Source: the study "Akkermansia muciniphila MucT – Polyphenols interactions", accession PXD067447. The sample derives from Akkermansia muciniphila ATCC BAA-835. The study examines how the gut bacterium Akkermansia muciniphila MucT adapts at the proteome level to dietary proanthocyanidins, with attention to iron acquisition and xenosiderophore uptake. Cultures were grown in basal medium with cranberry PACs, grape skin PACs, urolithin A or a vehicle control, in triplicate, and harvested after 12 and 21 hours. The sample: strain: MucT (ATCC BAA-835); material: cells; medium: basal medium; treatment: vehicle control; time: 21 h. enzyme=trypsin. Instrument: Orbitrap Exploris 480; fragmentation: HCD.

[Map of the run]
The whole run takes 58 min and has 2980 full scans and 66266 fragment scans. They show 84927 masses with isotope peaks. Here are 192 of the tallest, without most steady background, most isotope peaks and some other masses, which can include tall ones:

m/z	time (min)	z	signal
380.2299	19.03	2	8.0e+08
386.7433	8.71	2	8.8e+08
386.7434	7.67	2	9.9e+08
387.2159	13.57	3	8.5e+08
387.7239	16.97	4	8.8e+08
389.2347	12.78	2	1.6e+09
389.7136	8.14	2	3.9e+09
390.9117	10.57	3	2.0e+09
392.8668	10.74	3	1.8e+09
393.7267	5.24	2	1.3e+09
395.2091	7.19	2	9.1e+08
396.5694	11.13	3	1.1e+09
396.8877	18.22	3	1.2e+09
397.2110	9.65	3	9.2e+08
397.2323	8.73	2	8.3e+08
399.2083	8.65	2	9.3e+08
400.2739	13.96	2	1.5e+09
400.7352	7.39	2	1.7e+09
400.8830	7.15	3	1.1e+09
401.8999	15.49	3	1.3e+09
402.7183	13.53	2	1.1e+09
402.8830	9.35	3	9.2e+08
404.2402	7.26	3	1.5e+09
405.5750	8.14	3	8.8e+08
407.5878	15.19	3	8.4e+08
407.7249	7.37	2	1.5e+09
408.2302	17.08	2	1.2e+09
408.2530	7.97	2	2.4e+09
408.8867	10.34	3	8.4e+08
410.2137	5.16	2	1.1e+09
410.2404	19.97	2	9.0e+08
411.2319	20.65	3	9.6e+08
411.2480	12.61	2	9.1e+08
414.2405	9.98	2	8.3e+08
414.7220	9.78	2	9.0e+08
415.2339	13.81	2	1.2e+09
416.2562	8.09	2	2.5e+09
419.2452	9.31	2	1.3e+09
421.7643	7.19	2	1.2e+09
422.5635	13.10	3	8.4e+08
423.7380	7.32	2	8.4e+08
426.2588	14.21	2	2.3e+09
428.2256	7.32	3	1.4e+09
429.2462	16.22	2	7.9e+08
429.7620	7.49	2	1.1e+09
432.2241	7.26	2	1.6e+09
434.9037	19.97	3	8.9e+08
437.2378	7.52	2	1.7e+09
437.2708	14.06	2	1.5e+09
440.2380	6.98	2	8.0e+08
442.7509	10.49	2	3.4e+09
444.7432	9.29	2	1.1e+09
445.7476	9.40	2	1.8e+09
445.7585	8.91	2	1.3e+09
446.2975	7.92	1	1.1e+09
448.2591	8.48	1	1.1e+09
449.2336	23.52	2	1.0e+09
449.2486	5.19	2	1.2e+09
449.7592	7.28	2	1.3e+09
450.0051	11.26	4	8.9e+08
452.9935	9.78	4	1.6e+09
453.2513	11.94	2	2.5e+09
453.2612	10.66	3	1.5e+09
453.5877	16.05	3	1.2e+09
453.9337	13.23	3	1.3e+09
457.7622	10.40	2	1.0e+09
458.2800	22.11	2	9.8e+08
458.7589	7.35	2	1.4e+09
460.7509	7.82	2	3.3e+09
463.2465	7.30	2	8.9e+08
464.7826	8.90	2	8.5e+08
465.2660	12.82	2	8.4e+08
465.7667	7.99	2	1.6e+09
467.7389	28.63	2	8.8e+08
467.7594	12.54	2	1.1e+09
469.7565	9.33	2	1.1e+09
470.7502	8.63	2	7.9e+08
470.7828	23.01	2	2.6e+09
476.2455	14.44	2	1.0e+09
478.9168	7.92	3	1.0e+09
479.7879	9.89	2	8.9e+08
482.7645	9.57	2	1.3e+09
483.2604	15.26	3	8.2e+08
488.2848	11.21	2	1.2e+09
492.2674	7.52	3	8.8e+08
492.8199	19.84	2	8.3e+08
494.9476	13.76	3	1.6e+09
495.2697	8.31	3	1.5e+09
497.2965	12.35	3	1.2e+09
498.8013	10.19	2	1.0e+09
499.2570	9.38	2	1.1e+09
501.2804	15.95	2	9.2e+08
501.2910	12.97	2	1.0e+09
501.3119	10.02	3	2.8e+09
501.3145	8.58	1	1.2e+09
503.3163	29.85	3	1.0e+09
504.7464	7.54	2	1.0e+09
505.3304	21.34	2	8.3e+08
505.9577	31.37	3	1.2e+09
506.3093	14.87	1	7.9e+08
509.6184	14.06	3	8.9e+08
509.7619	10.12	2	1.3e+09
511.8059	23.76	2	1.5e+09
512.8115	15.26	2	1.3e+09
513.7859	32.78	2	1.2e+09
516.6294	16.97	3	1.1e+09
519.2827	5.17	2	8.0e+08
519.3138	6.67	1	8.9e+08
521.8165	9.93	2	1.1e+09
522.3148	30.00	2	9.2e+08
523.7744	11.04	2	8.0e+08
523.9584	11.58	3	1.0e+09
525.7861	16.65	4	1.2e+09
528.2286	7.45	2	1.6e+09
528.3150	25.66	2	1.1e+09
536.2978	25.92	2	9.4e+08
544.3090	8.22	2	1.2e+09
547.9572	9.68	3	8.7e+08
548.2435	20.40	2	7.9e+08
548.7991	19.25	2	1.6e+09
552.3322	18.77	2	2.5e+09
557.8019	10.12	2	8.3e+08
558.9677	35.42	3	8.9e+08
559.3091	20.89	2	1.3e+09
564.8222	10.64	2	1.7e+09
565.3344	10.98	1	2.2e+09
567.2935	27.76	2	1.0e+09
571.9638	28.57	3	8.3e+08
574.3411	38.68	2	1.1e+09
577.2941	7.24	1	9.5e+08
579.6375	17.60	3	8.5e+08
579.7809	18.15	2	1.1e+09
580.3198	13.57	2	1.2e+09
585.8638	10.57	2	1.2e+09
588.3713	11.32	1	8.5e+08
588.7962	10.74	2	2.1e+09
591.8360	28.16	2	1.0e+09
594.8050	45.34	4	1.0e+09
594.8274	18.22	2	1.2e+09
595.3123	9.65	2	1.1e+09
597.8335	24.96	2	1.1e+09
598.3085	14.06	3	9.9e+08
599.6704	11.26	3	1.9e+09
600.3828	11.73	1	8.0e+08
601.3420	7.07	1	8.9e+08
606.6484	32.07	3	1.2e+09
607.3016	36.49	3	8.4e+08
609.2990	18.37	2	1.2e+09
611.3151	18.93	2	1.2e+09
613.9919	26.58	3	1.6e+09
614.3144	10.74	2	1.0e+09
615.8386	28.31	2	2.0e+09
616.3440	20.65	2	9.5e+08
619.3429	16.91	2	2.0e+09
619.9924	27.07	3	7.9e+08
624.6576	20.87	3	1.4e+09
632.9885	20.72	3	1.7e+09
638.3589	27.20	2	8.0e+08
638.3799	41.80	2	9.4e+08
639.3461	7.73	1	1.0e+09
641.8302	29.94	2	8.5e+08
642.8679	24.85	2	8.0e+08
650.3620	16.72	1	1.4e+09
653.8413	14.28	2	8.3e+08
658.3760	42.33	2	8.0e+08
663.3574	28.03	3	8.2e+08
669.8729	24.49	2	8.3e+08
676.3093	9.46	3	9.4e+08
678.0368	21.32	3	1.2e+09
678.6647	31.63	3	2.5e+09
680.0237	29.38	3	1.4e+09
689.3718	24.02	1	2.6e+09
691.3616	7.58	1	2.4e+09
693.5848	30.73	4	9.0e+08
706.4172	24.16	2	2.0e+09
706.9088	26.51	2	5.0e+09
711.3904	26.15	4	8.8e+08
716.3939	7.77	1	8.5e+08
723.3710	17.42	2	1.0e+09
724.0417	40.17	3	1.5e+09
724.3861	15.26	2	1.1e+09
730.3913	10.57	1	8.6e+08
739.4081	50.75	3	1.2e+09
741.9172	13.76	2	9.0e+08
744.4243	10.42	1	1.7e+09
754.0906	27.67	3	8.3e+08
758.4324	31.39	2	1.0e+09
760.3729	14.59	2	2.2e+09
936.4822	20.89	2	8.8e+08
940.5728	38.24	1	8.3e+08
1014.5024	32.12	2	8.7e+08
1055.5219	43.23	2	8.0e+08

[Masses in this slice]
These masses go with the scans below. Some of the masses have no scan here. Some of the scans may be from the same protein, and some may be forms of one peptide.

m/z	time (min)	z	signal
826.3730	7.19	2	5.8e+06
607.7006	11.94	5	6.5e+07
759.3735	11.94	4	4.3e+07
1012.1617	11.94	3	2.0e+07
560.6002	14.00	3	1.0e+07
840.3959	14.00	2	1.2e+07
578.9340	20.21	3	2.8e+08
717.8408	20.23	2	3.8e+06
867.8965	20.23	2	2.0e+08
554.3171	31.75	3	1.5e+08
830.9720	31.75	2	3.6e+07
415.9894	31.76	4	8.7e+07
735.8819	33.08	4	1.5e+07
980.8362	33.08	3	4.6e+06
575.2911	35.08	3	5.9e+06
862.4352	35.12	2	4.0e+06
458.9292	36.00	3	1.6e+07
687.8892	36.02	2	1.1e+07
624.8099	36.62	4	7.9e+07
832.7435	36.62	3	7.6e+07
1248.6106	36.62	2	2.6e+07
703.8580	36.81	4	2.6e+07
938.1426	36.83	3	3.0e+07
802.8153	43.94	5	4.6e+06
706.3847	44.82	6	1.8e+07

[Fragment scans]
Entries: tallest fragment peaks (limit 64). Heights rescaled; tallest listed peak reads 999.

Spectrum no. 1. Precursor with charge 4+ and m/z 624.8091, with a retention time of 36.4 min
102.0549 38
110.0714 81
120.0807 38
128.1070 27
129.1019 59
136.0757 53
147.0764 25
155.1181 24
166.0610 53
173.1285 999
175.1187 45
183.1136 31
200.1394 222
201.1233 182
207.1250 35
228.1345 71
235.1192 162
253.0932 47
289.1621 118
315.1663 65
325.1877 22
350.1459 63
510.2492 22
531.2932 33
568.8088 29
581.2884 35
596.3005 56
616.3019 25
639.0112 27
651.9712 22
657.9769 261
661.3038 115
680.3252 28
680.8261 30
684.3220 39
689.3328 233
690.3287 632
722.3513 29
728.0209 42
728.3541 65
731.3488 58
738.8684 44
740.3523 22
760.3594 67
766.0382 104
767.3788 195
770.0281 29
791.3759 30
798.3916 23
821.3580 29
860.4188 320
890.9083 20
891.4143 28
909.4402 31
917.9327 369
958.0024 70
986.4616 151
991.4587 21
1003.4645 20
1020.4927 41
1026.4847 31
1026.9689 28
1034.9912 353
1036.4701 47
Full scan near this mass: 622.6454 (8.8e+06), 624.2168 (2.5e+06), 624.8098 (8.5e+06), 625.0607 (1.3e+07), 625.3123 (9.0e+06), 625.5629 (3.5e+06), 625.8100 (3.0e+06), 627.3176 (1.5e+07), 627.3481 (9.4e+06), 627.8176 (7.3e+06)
Fragment ions: {"y1": 175.1187, "y2": 289.1621, "y4": 531.2932, "y6": 791.3759, "y9^2+": 596.3005, "y11^2+": 689.3328, "y12^2+": 738.8684, "y13^2+": 767.3788, "y14^2+": 860.4188, "y15^2+": 917.9327, "y16^2+": 986.4616, "y16^3+": 657.9769, "y17^2+": 1034.9912, "y17^3+": 690.3287, "y18^3+": 728.0209, "y19^3+": 766.0382, "b2": 201.1233, "b3": 315.1663, "b9": 1020.4927, "y11-H2O^2+": 680.3252, "y11-NH3^2+": 680.8261, "y17-NH3^2+": 1026.4847, "b2-H2O": 183.1136, "b7-NH3": 760.3594, "b9-NH3": 1003.4645, "a2": 173.1285, "int(LN-CO)": 200.1394, "int(PH-CO)": 207.1250, "int(LN)": 228.1345, "int(PH)": 235.1192, "int(HD)": 253.0932, "int(NLP)": 325.1877, "int(PHD)": 350.1459, "imm(E)": 102.0549, "imm(H)": 110.0714, "imm(F)": 120.0807, "y18^3+ 13C": 728.3541}
Peptide matches:
#1 SLNLPHDWGVEGPFRMEIENR (99%)

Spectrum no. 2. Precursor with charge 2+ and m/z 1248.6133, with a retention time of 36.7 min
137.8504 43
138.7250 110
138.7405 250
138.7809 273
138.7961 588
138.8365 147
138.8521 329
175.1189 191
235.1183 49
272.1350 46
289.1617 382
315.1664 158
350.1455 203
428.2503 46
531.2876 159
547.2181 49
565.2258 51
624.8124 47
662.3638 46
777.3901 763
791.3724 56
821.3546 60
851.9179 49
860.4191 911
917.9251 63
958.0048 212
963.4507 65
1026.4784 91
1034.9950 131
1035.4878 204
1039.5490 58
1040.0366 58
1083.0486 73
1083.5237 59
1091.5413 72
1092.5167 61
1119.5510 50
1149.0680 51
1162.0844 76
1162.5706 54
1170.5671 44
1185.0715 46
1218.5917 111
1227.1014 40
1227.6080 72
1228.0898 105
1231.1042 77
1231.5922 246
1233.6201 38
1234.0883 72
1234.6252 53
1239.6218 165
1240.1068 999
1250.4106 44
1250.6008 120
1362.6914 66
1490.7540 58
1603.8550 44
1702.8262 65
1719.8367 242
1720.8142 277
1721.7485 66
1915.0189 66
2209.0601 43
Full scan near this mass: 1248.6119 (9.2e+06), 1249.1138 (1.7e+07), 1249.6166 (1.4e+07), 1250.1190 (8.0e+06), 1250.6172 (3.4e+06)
The same neutral mass as scan 1, at another charge and at about the same time. The peaks in common include scan 1's b3, y1, y2, y4, y6, y14^2+, y15^2+ and y17^2+.
Fragment ions: {"y1": 175.1189, "y2": 289.1617, "y4": 531.2876, "y6": 791.3724, "y14": 1719.8367, "y14^2+": 860.4191, "y15^2+": 917.9251, "y17^2+": 1034.9950, "y18^2+": 1091.5413, "b3": 315.1664, "b4": 428.2503, "b6": 662.3638, "b7": 777.3901, "b10": 1119.5510, "b11^2+": 624.8124, "y2-NH3": 272.1350, "y17-NH3^2+": 1026.4784, "b11-NH3": 1231.5922, "precursor-NH3^2+": 1240.1068, "int(PH)": 235.1183, "int(PHD)": 350.1455, "y17^2+ 13C": 1035.4878}
Peptide matches:
#1 SLNLPHDWGVEGPFRMEIENR (99%)

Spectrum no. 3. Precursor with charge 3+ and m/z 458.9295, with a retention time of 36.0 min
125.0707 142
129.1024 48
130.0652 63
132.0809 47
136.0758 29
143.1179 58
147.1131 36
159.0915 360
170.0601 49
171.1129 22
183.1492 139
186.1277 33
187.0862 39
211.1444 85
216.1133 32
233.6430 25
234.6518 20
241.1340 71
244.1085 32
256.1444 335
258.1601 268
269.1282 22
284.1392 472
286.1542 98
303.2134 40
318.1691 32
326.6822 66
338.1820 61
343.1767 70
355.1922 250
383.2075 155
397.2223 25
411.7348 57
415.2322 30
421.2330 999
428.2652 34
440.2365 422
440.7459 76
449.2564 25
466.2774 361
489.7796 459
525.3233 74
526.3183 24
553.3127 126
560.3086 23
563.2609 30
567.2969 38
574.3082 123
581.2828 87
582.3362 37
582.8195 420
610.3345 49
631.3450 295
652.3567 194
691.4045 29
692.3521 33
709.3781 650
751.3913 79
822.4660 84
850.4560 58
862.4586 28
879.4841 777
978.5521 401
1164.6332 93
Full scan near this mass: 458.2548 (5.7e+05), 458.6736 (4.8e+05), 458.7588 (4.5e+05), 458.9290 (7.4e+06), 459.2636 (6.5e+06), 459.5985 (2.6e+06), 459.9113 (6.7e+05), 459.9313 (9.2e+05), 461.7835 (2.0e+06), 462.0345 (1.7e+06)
Fragment ions: {"y1": 147.1131, "y2": 303.2134, "y3": 466.2774, "y3^2+": 233.6430, "y4": 652.3567, "y4^2+": 326.6822, "y5": 709.3781, "y5^2+": 355.1922, "y6": 822.4660, "y6^2+": 411.7348, "y7": 879.4841, "y8": 978.5521, "y8^2+": 489.7796, "y9": 1164.6332, "y9^2+": 582.8195, "y10^2+": 631.3450, "y10^3+": 421.2330, "b2": 211.1444, "b3": 397.2223, "b5": 553.3127, "y1-H2O": 129.1024, "y4-NH3^2+": 318.1691, "y5-NH3": 692.3521, "y7-NH3": 862.4586, "y9-NH3^2+": 574.3082, "a2": 183.1492, "int(GI-CO)": 143.1179, "int(GI)": 171.1129, "int(GW-CO)": 216.1133, "int(GW)": 244.1085, "int(PW-CO)": 256.1444, "int(WV-CO)": 258.1601, "int(PW)": 284.1392, "int(WV)": 286.1542, "int(WVG)": 343.1767, "int(PWV)": 383.2075, "int(PWVGIG)": 610.3345, "imm(Y)": 136.0758, "imm(W)": 159.0915}
Peptide matches:
#1 LPWVGIGWYRK (99%)

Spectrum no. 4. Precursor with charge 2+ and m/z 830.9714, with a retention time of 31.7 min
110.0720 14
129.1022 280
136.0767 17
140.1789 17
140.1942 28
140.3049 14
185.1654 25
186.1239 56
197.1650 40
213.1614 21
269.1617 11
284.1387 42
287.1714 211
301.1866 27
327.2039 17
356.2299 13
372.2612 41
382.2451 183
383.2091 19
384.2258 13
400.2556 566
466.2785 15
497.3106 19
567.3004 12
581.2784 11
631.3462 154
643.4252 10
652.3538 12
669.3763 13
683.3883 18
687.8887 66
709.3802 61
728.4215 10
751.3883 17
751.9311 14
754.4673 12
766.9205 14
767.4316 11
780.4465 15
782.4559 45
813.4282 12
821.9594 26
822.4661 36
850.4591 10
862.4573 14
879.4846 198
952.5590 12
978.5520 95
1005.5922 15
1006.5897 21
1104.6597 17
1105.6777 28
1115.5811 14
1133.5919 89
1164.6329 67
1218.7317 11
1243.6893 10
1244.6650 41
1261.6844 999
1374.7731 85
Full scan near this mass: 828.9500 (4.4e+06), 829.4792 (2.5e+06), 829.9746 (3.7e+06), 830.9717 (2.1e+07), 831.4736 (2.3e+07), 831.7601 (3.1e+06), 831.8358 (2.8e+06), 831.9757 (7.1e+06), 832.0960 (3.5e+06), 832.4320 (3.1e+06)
Compared with scan 3, the neutral mass is about 286.16 Da heavier. The peaks in common include that scan's y3, y4, y5, y6, y7, y8, y9 and y10^2+. Moved by the same mass: scan 3's b2 to 497.3106 (b5 here), b3 to 683.3883 (b6 here).
Fragment ions: {"y3": 466.2785, "y4": 652.3538, "y5": 709.3802, "y6": 822.4661, "y7": 879.4846, "y8": 978.5520, "y9": 1164.6329, "y10": 1261.6844, "y10^2+": 631.3462, "y11": 1374.7731, "y11^2+": 687.8887, "y12^2+": 751.9311, "y13^2+": 780.4465, "b3": 287.1714, "b4": 400.2556, "b5": 497.3106, "b6": 683.3883, "b7": 782.4559, "b9": 952.5590, "y1-H2O": 129.1022, "y7-NH3": 862.4573, "y10-NH3": 1244.6650, "b3-H2O": 269.1617, "b4-H2O": 382.2451, "a4": 372.2612, "precursor-H2O^2+": 821.9594, "int(GK)": 186.1239, "int(PW)": 284.1387, "int(VGIG)": 327.2039, "int(PWV)": 383.2091, "imm(Y)": 136.0767}
Peptide matches:
#1 TGKLPWVGIGWYRK (99%)

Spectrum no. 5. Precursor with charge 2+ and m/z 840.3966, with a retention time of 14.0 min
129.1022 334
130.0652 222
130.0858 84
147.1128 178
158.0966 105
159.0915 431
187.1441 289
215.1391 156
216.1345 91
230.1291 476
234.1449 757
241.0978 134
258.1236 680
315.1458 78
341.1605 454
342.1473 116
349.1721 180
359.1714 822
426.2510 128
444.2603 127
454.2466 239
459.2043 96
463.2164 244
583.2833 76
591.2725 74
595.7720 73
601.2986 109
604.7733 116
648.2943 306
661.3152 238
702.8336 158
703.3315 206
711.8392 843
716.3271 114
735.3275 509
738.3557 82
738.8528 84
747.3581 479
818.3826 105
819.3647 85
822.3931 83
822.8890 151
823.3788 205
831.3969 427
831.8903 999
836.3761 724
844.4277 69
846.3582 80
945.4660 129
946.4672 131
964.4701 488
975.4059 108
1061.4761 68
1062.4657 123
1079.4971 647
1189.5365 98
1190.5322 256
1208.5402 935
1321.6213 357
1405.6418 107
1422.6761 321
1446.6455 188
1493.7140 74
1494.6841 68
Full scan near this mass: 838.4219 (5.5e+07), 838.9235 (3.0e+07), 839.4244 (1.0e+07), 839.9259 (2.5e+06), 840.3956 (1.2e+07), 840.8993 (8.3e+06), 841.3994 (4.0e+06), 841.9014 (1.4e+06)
Fragment ions: {"y1": 147.1128, "y2": 234.1449, "y3": 349.1721, "y4": 463.2164, "y5": 591.2725, "y6": 648.2943, "y7": 735.3275, "y8": 836.3761, "y9": 964.4701, "y10": 1079.4971, "y11": 1208.5402, "y11^2+": 604.7733, "y12": 1321.6213, "y12^2+": 661.3152, "y13": 1422.6761, "y13^2+": 711.8392, "y14": 1493.7140, "y14^2+": 747.3581, "b2": 258.1236, "b3": 359.1714, "b5": 601.2986, "b6": 716.3271, "b7": 844.4277, "b8": 945.4660, "b13": 1446.6455, "y1-H2O": 129.1022, "y1-NH3": 130.0858, "y2-H2O": 216.1345, "y9-H2O": 946.4672, "y10-NH3": 1062.4657, "y11-H2O": 1190.5322, "y11-H2O^2+": 595.7720, "y13-NH3": 1405.6418, "y13-H2O^2+": 702.8336, "y13-NH3^2+": 703.3315, "y14-H2O^2+": 738.3557, "b3-H2O": 341.1605, "b4-H2O": 454.2466, "b5-H2O": 583.2833, "a2": 230.1291, "precursor-H2O^2+": 831.3969, "precursor-NH3^2+": 831.8903, "int(TI-CO)": 187.1441, "int(TI)": 215.1391, "imm(W)": 159.0915, "y14-H2O^2+ 13C": 738.8528}
Peptide matches:
#1 WATIEDKTSGQNDSK (99%)

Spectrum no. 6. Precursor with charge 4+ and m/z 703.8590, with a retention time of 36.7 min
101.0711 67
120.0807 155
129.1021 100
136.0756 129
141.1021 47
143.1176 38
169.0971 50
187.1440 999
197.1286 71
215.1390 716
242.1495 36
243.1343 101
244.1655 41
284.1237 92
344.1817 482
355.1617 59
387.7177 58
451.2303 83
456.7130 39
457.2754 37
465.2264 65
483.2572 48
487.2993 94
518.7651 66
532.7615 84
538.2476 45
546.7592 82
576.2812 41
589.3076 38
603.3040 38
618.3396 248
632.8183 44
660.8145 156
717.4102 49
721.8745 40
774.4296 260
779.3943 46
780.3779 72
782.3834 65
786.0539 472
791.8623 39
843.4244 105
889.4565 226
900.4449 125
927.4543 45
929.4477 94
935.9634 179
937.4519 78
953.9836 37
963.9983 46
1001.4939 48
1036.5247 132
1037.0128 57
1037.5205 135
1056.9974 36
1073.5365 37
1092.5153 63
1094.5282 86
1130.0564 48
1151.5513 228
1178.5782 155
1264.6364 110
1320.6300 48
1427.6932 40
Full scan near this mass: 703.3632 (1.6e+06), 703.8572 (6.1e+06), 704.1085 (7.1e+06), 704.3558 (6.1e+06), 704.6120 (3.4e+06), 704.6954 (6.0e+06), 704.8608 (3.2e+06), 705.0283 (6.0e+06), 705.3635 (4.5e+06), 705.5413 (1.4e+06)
Fragment ions: {"y2": 244.1655, "y4": 487.2993, "y5": 618.3396, "y6": 717.4102, "y7": 774.4296, "y7^2+": 387.7177, "y8": 889.4565, "y9": 1036.5247, "y9^2+": 518.7651, "y10": 1151.5513, "y10^2+": 576.2812, "y11": 1264.6364, "y11^2+": 632.8183, "y12": 1427.6932, "y16^2+": 937.4519, "y17^2+": 1001.4939, "y18^2+": 1037.0128, "y19^2+": 1094.5282, "y20^2+": 1130.0564, "y21^2+": 1178.5782, "y21^3+": 786.0539, "b2": 215.1390, "b3": 344.1817, "y1-H2O": 129.1021, "b2-H2O": 197.1286, "a2": 187.1440, "int(PA-CO)": 141.1021, "int(PA)": 169.0971, "int(LE)": 243.1343, "int(PAD)": 284.1237, "int(PADA)": 355.1617, "int(PADAK)": 483.2572, "imm(Q)": 101.0711, "imm(F)": 120.0807, "imm(Y)": 136.0756, "y18^2+ 13C": 1037.5205}
Peptide matches:
#1 TLEIPADAKGNQFYLDFDGVMSRPK (99%)

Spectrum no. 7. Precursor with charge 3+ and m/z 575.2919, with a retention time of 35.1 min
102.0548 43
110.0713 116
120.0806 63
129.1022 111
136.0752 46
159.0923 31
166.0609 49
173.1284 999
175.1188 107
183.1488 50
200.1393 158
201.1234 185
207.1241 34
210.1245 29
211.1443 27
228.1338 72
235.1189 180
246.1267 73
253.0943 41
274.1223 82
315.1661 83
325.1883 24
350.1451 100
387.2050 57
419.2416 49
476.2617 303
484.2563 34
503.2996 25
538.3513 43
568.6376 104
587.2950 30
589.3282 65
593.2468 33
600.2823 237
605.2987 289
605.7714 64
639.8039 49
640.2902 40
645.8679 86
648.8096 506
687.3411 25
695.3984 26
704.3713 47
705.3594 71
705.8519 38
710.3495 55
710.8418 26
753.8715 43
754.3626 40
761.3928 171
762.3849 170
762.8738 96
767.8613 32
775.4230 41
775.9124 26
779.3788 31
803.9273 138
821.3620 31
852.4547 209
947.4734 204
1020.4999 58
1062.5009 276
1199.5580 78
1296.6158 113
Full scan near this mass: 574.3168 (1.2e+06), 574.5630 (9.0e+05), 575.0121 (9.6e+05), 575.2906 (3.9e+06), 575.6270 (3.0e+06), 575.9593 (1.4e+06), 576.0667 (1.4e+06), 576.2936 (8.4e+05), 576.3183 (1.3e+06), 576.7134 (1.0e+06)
Compared with scan 1, this peptide measures about 772.35 Da lighter. Shared peaks include that scan's b2, b3, b9 and y1. Moved by the same mass, divided by the ion's charge: scan 1's y9^2+ to 210.1245 (y3^2+ here), y16^2+ to 600.2823 (y10^2+ here), y17^2+ to 648.8096 (y11^2+ here).
Fragment ions: {"y1": 175.1188, "y3": 419.2416, "y3^2+": 210.1245, "y4": 476.2617, "y5": 605.2987, "y6": 704.3713, "y7": 761.3928, "y8": 947.4734, "y9": 1062.5009, "y10": 1199.5580, "y10^2+": 600.2823, "y11": 1296.6158, "y11^2+": 648.8096, "y12^2+": 705.3594, "b2": 201.1234, "b3": 315.1661, "b9": 1020.4999, "y5-H2O": 587.2950, "y6-NH3": 687.3411, "y11-H2O^2+": 639.8039, "y11-NH3^2+": 640.2902, "a2": 173.1284, "int(LP-CO)": 183.1488, "int(LN-CO)": 200.1393, "int(PH-CO)": 207.1241, "int(LP)": 211.1443, "int(LN)": 228.1338, "int(PH)": 235.1189, "int(HD)": 253.0943, "int(NLP)": 325.1883, "int(PHD)": 350.1451, "int(PHDWG)": 593.2468, "imm(E)": 102.0548, "imm(H)": 110.0713, "imm(F)": 120.0806, "imm(W)": 159.0923}
Peptide matches:
#1 SLNLPHDWGVEGPFR (99%)

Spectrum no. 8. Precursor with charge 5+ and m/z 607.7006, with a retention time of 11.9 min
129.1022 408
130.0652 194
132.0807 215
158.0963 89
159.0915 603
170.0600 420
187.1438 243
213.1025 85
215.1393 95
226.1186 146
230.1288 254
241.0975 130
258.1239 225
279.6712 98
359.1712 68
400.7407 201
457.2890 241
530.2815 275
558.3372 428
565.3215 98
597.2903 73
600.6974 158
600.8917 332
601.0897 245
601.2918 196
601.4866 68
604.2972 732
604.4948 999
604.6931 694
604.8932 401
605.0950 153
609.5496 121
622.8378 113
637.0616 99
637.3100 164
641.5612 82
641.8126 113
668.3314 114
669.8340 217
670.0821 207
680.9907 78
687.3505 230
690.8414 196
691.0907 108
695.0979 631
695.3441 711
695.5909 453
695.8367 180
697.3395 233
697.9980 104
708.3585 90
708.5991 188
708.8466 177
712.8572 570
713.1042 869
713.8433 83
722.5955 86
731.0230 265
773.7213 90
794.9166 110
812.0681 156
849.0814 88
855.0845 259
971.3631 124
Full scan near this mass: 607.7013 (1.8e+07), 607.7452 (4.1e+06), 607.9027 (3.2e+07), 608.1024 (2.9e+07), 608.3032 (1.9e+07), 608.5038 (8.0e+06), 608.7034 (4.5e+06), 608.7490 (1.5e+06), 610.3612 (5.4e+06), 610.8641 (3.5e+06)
Against scan 5, this peptide measures about 1354.69 Da heavier. The peaks in common include that scan's b2, b3 and b5.
Fragment ions: {"y4": 457.2890, "y5": 558.3372, "y5^2+": 279.6712, "y7^2+": 400.7407, "y10^2+": 565.3215, "y11^2+": 622.8378, "y12^2+": 687.3505, "y14^2+": 794.9166, "y14^3+": 530.2815, "y18^3+": 668.3314, "y19^3+": 697.3395, "y20^3+": 731.0230, "y21^3+": 773.7213, "y22^3+": 812.0681, "y23^3+": 855.0845, "b2": 258.1239, "b3": 359.1712, "b5": 601.2918, "a2": 230.1288, "precursor-NH3^5+": 604.2972, "imm(W)": 159.0915, "precursor-NH3^5+ 13C": 604.4948, "precursor-NH3^5+ 13C2": 604.6931, "precursor-NH3^5+ 13C3": 604.8932}
Peptide matches:
#1 WATIEDKTSGQNDSKEDTVENKTGKPR (99%)

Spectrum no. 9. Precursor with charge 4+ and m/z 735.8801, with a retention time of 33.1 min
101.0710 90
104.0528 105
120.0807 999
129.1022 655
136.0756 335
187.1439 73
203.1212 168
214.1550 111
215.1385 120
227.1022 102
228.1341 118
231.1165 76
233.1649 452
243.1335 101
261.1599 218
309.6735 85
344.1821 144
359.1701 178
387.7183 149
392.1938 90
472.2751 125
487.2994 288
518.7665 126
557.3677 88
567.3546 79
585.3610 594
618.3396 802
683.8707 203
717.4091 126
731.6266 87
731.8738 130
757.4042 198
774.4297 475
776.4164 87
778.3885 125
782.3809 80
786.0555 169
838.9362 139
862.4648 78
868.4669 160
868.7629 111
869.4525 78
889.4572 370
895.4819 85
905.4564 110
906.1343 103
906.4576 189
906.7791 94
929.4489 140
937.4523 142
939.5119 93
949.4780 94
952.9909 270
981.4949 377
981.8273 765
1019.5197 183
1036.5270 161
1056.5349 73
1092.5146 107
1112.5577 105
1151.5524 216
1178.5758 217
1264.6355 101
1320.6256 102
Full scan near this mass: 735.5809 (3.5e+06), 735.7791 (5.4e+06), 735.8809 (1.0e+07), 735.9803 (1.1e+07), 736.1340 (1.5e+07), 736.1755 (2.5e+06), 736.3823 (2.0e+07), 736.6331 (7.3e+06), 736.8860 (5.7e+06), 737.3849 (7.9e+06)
Against scan 6, the neutral mass is about 128.08 Da heavier. The peaks in common include that scan's y8, y9, y9^2+, y10, y11, y16^2+, y21^2+ and y21^3+. Moved by the same mass: scan 6's b3 to 472.2751 (b4 here).
Fragment ions: {"y4": 487.2994, "y5": 618.3396, "y5^2+": 309.6735, "y6": 717.4091, "y7": 774.4297, "y7^2+": 387.7183, "y8": 889.4572, "y9": 1036.5270, "y9^2+": 518.7665, "y10": 1151.5524, "y11": 1264.6355, "y16^2+": 937.4523, "y21^2+": 1178.5758, "y21^3+": 786.0555, "b4": 472.2751, "b5": 585.3610, "b9": 939.5119, "b13^2+": 683.8707, "b14^2+": 757.4042, "b15^2+": 838.9362, "b16^2+": 895.4819, "b17^2+": 952.9909, "b20^2+": 1112.5577, "y1-H2O": 129.1022, "b5-H2O": 567.3546, "a5": 557.3677, "precursor-NH3^4+": 731.6266, "int(TL-CO)": 187.1439, "int(VM-CO)": 203.1212, "int(TL)": 215.1385, "int(VM)": 231.1165, "int(LE)": 243.1335, "int(TLE)": 344.1821, "imm(Q)": 101.0710, "imm(M)": 104.0528, "imm(F)": 120.0807, "imm(Y)": 136.0756, "precursor-NH3^4+ 13C": 731.8738}
Peptide matches:
#1 KTLEIPADAKGNQFYLDFDGVMSRPK (99%)

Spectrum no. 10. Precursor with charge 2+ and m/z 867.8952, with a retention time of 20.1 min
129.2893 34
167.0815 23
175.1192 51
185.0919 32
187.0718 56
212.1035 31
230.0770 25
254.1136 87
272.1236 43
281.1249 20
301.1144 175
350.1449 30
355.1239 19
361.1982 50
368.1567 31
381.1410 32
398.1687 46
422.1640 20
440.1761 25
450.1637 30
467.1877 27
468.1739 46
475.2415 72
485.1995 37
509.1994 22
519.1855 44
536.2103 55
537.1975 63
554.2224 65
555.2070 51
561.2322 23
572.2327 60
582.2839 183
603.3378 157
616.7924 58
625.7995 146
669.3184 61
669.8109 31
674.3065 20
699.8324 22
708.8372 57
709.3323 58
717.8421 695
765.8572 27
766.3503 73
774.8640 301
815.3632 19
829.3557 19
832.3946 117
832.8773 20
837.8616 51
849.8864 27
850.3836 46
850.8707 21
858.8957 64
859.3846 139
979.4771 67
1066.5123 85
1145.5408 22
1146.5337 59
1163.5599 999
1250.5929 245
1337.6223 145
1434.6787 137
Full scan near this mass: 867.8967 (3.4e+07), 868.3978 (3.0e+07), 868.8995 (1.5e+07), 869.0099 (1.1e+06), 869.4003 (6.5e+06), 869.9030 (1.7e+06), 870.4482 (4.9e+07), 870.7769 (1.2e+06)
Fragment ions: {"y1": 175.1192, "y2": 361.1982, "y3": 475.2415, "y4": 603.3378, "y7": 979.4771, "y8": 1066.5123, "y9": 1163.5599, "y9^2+": 582.2839, "y10": 1250.5929, "y10^2+": 625.7995, "y11": 1337.6223, "y11^2+": 669.3184, "y12": 1434.6787, "y12^2+": 717.8421, "y13^2+": 774.8640, "b2": 187.0718, "b3": 301.1144, "b4": 398.1687, "b5": 485.1995, "b6": 572.2327, "y9-H2O": 1145.5408, "y9-NH3": 1146.5337, "y10-H2O^2+": 616.7924, "y12-H2O^2+": 708.8372, "y12-NH3^2+": 709.3323, "y13-H2O^2+": 765.8572, "y13-NH3^2+": 766.3503, "b4-NH3": 381.1410, "b5-H2O": 467.1877, "b5-NH3": 468.1739, "b6-H2O": 554.2224, "b6-NH3": 555.2070, "precursor-H2O^2+": 858.8957, "precursor-NH3^2+": 859.3846, "int(PS-H2O)": 167.0815, "int(PS)": 185.0919, "int(NP)": 212.1035, "int(DN)": 230.0770, "int(PSS-H2O)": 254.1136, "int(PSS)": 272.1236, "int(PSFND)": 561.2322}
Peptide matches:
#1 ADNPSSPSFNDKNWR (99%)

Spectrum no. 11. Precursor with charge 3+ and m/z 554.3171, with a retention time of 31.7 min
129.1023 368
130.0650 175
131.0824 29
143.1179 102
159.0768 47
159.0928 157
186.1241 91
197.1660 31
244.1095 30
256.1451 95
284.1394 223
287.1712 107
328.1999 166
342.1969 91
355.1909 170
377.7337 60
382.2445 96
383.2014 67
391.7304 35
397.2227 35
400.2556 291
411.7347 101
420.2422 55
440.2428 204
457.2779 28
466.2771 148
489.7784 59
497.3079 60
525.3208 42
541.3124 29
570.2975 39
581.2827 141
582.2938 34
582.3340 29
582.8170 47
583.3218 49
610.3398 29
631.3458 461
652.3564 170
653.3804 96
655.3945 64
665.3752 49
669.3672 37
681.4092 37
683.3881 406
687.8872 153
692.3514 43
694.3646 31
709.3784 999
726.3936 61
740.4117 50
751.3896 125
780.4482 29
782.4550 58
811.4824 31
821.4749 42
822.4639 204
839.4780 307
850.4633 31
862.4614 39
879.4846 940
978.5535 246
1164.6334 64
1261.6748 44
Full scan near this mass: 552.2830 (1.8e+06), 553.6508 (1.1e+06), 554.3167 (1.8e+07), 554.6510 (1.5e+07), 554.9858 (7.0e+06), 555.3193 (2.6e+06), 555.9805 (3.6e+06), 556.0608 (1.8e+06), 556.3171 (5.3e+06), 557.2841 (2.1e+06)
Same neutral mass as scan 4, in a different charge state and at about the same time. Shared peaks include scan 4's y6, y7, y8, y9, y10, y10^2+, y11^2+ and y13^2+.
Fragment ions: {"y3": 466.2771, "y4": 652.3564, "y5": 709.3784, "y5^2+": 355.1909, "y6": 822.4639, "y6^2+": 411.7347, "y7": 879.4846, "y7^2+": 440.2428, "y8": 978.5535, "y8^2+": 489.7784, "y9": 1164.6334, "y9^2+": 582.8170, "y10": 1261.6748, "y10^2+": 631.3458, "y11^2+": 687.8872, "y13^2+": 780.4482, "b2": 159.0768, "b3": 287.1712, "b4": 400.2556, "b5": 497.3079, "b6": 683.3881, "b6^2+": 342.1969, "b7": 782.4550, "b7^2+": 391.7304, "b8": 839.4780, "b8^2+": 420.2422, "y1-H2O": 129.1023, "y5-NH3": 692.3514, "y7-NH3": 862.4614, "b4-H2O": 382.2445, "b6-H2O": 665.3752, "a2": 131.0824, "a6": 655.3945, "a8": 811.4824, "int(GK)": 186.1241, "int(GW)": 244.1095, "int(PW-CO)": 256.1451, "int(PW)": 284.1394, "int(LPW)": 397.2227, "int(KLPW)": 525.3208, "imm(W)": 159.0928, "y9^2+ 13C": 583.3218}
Peptide matches:
#1 TGKLPWVGIGWYRK (99%)

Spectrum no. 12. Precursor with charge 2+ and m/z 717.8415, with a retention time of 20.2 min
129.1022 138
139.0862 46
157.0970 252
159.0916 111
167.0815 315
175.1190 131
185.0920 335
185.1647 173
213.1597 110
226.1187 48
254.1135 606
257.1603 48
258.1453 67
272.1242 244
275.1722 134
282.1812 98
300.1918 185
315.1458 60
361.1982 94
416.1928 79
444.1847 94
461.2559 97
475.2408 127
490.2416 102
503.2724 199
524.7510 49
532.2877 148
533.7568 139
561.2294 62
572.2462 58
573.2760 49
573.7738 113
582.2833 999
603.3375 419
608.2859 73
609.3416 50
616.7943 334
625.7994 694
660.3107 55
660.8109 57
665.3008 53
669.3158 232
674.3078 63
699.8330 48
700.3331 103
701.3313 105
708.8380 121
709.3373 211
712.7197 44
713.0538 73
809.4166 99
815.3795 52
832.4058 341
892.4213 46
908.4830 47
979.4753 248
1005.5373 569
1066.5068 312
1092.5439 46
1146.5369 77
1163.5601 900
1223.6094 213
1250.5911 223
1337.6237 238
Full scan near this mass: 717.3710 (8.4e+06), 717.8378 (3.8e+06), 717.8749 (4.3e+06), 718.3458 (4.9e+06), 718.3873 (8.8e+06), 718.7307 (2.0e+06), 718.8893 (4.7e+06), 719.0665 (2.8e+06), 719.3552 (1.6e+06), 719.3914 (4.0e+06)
Relative to scan 10, this peptide measures about 300.11 Da lighter. The two peak together, so the shorter may have broken off the longer in the ion source. Shared peaks include scan 10's y7, y8, y9, y9^2+, y10, y10^2+, y11 and y11^2+. Shifted by that mass: that scan's b5 to 185.0920 (b2 here), b6 to 272.1242 (b3 here).
Fragment ions: {"y1": 175.1190, "y2": 361.1982, "y3": 475.2408, "y4": 603.3375, "y6": 832.4058, "y7": 979.4753, "y7^2+": 490.2416, "y8": 1066.5068, "y8^2+": 533.7568, "y9": 1163.5601, "y9^2+": 582.2833, "y10": 1250.5911, "y10^2+": 625.7994, "y11": 1337.6237, "y11^2+": 669.3158, "b2": 185.0920, "b3": 272.1242, "y5-NH3": 701.3313, "y6-NH3": 815.3795, "y8-H2O^2+": 524.7510, "y9-NH3": 1146.5369, "y9-H2O^2+": 573.2760, "y9-NH3^2+": 573.7738, "y10-H2O^2+": 616.7943, "y11-H2O^2+": 660.3107, "b2-H2O": 167.0815, "b3-H2O": 254.1135, "a2": 157.0970, "precursor-H2O^2+": 708.8380, "int(PSFND)": 561.2294, "imm(W)": 159.0916, "y11-H2O^2+ 13C": 660.8109}
Peptide matches:
#1 PSSPSFNDKNWR (99%)

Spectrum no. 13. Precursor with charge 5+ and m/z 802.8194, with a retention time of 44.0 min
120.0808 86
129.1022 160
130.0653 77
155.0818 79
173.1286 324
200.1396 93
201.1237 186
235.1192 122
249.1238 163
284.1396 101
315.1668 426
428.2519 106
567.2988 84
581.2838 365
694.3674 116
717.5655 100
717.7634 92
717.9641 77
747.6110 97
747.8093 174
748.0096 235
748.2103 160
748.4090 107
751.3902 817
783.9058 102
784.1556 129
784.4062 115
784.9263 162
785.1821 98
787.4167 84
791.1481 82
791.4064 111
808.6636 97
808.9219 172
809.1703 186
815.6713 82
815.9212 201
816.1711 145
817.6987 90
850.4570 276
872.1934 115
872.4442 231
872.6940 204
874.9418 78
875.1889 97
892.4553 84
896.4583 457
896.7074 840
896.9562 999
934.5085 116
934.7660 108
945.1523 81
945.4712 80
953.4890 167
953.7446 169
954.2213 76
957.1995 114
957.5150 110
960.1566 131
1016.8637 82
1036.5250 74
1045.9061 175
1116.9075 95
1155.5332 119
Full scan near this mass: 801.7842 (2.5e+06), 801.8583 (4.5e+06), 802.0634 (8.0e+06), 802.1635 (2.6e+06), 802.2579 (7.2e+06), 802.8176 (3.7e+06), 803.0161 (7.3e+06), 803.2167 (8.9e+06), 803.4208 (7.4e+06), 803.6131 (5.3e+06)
Fragment ions: {"y4": 581.2838, "y5": 694.3674, "y6": 751.3902, "y7": 850.4570, "y9^2+": 567.2988, "y28^3+": 1116.9075, "b2": 201.1237, "b3": 315.1668, "b4": 428.2519, "y16-H2O^2+": 957.5150, "a2": 173.1286, "imm(F)": 120.0808}
Peptide matches:
#1 SLNLPHDWGVEGPFRMEIENRTGKLPWVGIGWYR (90%)

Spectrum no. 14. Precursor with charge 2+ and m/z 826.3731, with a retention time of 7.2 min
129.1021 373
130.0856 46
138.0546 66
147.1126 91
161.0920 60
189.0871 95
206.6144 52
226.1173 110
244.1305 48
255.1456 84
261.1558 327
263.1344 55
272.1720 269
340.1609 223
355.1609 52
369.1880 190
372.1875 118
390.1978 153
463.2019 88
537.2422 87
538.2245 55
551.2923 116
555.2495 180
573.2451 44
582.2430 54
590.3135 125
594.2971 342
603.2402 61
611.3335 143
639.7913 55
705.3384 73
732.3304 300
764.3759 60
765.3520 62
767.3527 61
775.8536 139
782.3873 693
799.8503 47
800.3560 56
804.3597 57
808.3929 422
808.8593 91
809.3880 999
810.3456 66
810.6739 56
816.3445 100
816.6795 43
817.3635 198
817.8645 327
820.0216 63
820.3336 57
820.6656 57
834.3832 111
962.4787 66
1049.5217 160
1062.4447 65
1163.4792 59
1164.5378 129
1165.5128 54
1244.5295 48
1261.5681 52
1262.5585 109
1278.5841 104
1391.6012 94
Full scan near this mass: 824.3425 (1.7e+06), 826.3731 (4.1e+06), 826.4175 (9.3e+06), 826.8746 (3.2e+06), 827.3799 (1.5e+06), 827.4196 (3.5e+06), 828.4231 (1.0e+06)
Fragment ions: {"y1": 147.1126, "y2": 261.1558, "y3": 390.1978, "y5": 590.3135, "y6": 705.3384, "y7": 834.3832, "y8": 962.4787, "y9": 1049.5217, "y10": 1164.5378, "y11": 1278.5841, "y11^2+": 639.7913, "y13^2+": 732.3304, "y14^2+": 775.8536, "b2": 189.0871, "b6": 603.2402, "b10": 1062.4447, "b11": 1163.4792, "b11^2+": 582.2430, "b12": 1262.5585, "b13": 1391.6012, "y1-H2O": 129.1021, "y1-NH3": 130.0856, "y2-NH3": 244.1305, "y3-H2O": 372.1875, "y11-NH3": 1261.5681, "b8-H2O": 800.3560, "b11-H2O^2+": 573.2451, "b12-H2O": 1244.5295, "a2": 161.0920, "precursor-H2O^2+": 817.3635, "precursor-NH3^2+": 817.8645}
Peptide matches:
#1 TSGQNDSKEDTVENK (99%)

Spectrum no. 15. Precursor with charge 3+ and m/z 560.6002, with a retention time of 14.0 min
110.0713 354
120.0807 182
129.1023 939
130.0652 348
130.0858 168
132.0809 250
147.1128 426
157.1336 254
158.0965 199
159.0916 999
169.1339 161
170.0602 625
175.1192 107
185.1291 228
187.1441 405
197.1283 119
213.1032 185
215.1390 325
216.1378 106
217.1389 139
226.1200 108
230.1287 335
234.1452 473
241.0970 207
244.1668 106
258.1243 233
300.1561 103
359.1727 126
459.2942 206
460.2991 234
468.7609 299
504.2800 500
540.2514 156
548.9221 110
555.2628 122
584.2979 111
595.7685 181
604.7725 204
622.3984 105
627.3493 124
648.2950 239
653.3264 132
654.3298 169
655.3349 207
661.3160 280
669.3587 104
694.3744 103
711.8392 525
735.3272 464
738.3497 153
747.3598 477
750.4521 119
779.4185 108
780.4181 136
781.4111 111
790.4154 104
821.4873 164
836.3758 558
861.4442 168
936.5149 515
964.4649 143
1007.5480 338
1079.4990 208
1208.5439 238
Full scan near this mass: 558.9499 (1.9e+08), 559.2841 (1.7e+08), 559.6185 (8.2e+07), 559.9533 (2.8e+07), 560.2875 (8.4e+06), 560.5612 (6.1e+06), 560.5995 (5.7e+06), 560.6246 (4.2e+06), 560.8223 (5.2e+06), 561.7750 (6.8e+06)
Same neutral mass as scan 5, in a different charge state and at about the same time. Recurring here: scan 5's y8, y9, y10, y11, y11^2+, y12^2+, y13^2+ and y14^2+.
Fragment ions: {"y1": 147.1128, "y2": 234.1452, "y6": 648.2950, "y7": 735.3272, "y8": 836.3758, "y9": 964.4649, "y10": 1079.4990, "y10^2+": 540.2514, "y11": 1208.5439, "y11^2+": 604.7725, "y12^2+": 661.3160, "y13^2+": 711.8392, "y14^2+": 747.3598, "b2": 258.1243, "b3": 359.1727, "y1-H2O": 129.1023, "y1-NH3": 130.0858, "y11-H2O^2+": 595.7685, "y14-H2O^2+": 738.3497, "a2": 230.1287, "int(TI-CO)": 187.1441, "int(TI-H2O)": 197.1283, "int(TI)": 215.1390, "imm(W)": 159.0916}
Peptide matches:
#1 WATIEDKTSGQNDSK (99%)

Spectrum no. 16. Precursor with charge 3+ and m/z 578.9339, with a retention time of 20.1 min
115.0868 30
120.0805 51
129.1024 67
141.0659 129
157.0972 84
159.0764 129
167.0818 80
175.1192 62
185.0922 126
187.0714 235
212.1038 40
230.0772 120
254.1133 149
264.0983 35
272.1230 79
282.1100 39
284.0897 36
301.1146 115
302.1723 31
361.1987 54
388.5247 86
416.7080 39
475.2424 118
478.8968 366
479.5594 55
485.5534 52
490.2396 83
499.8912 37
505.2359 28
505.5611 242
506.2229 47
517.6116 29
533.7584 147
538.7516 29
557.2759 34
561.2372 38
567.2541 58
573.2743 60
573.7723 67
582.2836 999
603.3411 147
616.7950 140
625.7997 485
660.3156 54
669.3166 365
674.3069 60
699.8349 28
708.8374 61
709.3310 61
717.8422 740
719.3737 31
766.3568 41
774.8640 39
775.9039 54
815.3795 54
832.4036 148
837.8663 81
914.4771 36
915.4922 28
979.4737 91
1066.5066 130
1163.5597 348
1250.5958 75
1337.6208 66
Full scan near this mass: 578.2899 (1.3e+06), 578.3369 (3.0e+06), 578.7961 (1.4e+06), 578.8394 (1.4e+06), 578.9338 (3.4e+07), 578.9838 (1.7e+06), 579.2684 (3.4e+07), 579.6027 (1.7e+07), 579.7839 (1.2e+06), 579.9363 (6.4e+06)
Same neutral mass as scan 10, at another charge and at about the same time. The peaks in common include that scan's y9, y9^2+, y10, y10^2+, y11, y11^2+, y12^2+ and y13^2+.
Fragment ions: {"y1": 175.1192, "y2": 361.1987, "y3": 475.2424, "y4": 603.3411, "y4^2+": 302.1723, "y6": 832.4036, "y6^2+": 416.7080, "y7": 979.4737, "y7^2+": 490.2396, "y8": 1066.5066, "y8^2+": 533.7584, "y9": 1163.5597, "y9^2+": 582.2836, "y10": 1250.5958, "y10^2+": 625.7997, "y11": 1337.6208, "y11^2+": 669.3166, "y12^2+": 717.8422, "y12^3+": 478.8968, "y13^2+": 774.8640, "b2": 187.0714, "b3": 301.1146, "y6-NH3": 815.3795, "y9-H2O^2+": 573.2743, "y9-NH3^2+": 573.7723, "y10-H2O^2+": 616.7950, "y11-H2O^2+": 660.3156, "y12-H2O^2+": 708.8374, "y12-NH3^2+": 709.3310, "y13-NH3^2+": 766.3568, "b3-NH3": 284.0897, "a2": 159.0764, "int(PS-CO)": 157.0972, "int(PS-H2O)": 167.0818, "int(PS)": 185.0922, "int(NP)": 212.1038, "int(DN)": 230.0772, "int(PSS-H2O)": 254.1133, "int(PSS)": 272.1230, "imm(F)": 120.0805}
Peptide matches:
#1 ADNPSSPSFNDKNWR (99%)

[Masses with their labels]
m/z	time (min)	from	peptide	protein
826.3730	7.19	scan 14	TSGQNDSKEDTVENK	Glycoside hydrolase family 2 sugar binding (B2UMS6)
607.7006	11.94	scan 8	WATIEDKTSGQNDSKEDTVENKTGKPR	Glycoside hydrolase family 2 sugar binding (B2UMS6)
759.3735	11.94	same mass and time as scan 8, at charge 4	WATIEDKTSGQNDSKEDTVENKTGKPR	Glycoside hydrolase family 2 sugar binding (B2UMS6)
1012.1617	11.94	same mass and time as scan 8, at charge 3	WATIEDKTSGQNDSKEDTVENKTGKPR	Glycoside hydrolase family 2 sugar binding (B2UMS6)
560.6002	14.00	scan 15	WATIEDKTSGQNDSK	Glycoside hydrolase family 2 sugar binding (B2UMS6)
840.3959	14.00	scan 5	WATIEDKTSGQNDSK	Glycoside hydrolase family 2 sugar binding (B2UMS6)
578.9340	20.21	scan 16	ADNPSSPSFNDKNWR	Glycoside hydrolase family 2 sugar binding (B2UMS6)
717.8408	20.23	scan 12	PSSPSFNDKNWR	Glycoside hydrolase family 2 sugar binding (B2UMS6)
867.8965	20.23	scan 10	ADNPSSPSFNDKNWR	Glycoside hydrolase family 2 sugar binding (B2UMS6)
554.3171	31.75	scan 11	TGKLPWVGIGWYRK	Glycoside hydrolase family 2 sugar binding (B2UMS6)
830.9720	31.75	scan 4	TGKLPWVGIGWYRK	Glycoside hydrolase family 2 sugar binding (B2UMS6)
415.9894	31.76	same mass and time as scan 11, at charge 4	TGKLPWVGIGWYRK	Glycoside hydrolase family 2 sugar binding (B2UMS6)
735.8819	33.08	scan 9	KTLEIPADAKGNQFYLDFDGVMSRPK	Glycoside hydrolase family 2 sugar binding (B2UMS6)
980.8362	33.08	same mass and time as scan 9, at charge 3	KTLEIPADAKGNQFYLDFDGVMSRPK	Glycoside hydrolase family 2 sugar binding (B2UMS6)
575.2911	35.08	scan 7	SLNLPHDWGVEGPFR	Glycoside hydrolase family 2 sugar binding (B2UMS6)
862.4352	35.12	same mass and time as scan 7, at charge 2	SLNLPHDWGVEGPFR	Glycoside hydrolase family 2 sugar binding (B2UMS6)
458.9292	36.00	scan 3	LPWVGIGWYRK	Glycoside hydrolase family 2 sugar binding (B2UMS6)
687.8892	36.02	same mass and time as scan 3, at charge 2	LPWVGIGWYRK	Glycoside hydrolase family 2 sugar binding (B2UMS6)
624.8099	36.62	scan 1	SLNLPHDWGVEGPFRMEIENR	Glycoside hydrolase family 2 sugar binding (B2UMS6)
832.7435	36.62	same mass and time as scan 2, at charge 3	SLNLPHDWGVEGPFRMEIENR	Glycoside hydrolase family 2 sugar binding (B2UMS6)
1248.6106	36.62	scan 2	SLNLPHDWGVEGPFRMEIENR	Glycoside hydrolase family 2 sugar binding (B2UMS6)
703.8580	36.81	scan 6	TLEIPADAKGNQFYLDFDGVMSRPK	Glycoside hydrolase family 2 sugar binding (B2UMS6)
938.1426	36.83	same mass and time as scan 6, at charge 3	TLEIPADAKGNQFYLDFDGVMSRPK	Glycoside hydrolase family 2 sugar binding (B2UMS6)
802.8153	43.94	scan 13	SLNLPHDWGVEGPFRMEIENRTGKLPWVGIGWYR	Glycoside hydrolase family 2 sugar binding (B2UMS6)
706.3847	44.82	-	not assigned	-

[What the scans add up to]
- Scans 1, 2, 3, 4, 5, 6, 7, 8, 9, 10, 11, 12, 13, 14, 15 and 16: 12 peptides of Glycoside hydrolase family 2 sugar binding (Amuc_0290, B2UMS6). These scans cover residues 131-157 and 198-272 of its 986 residues.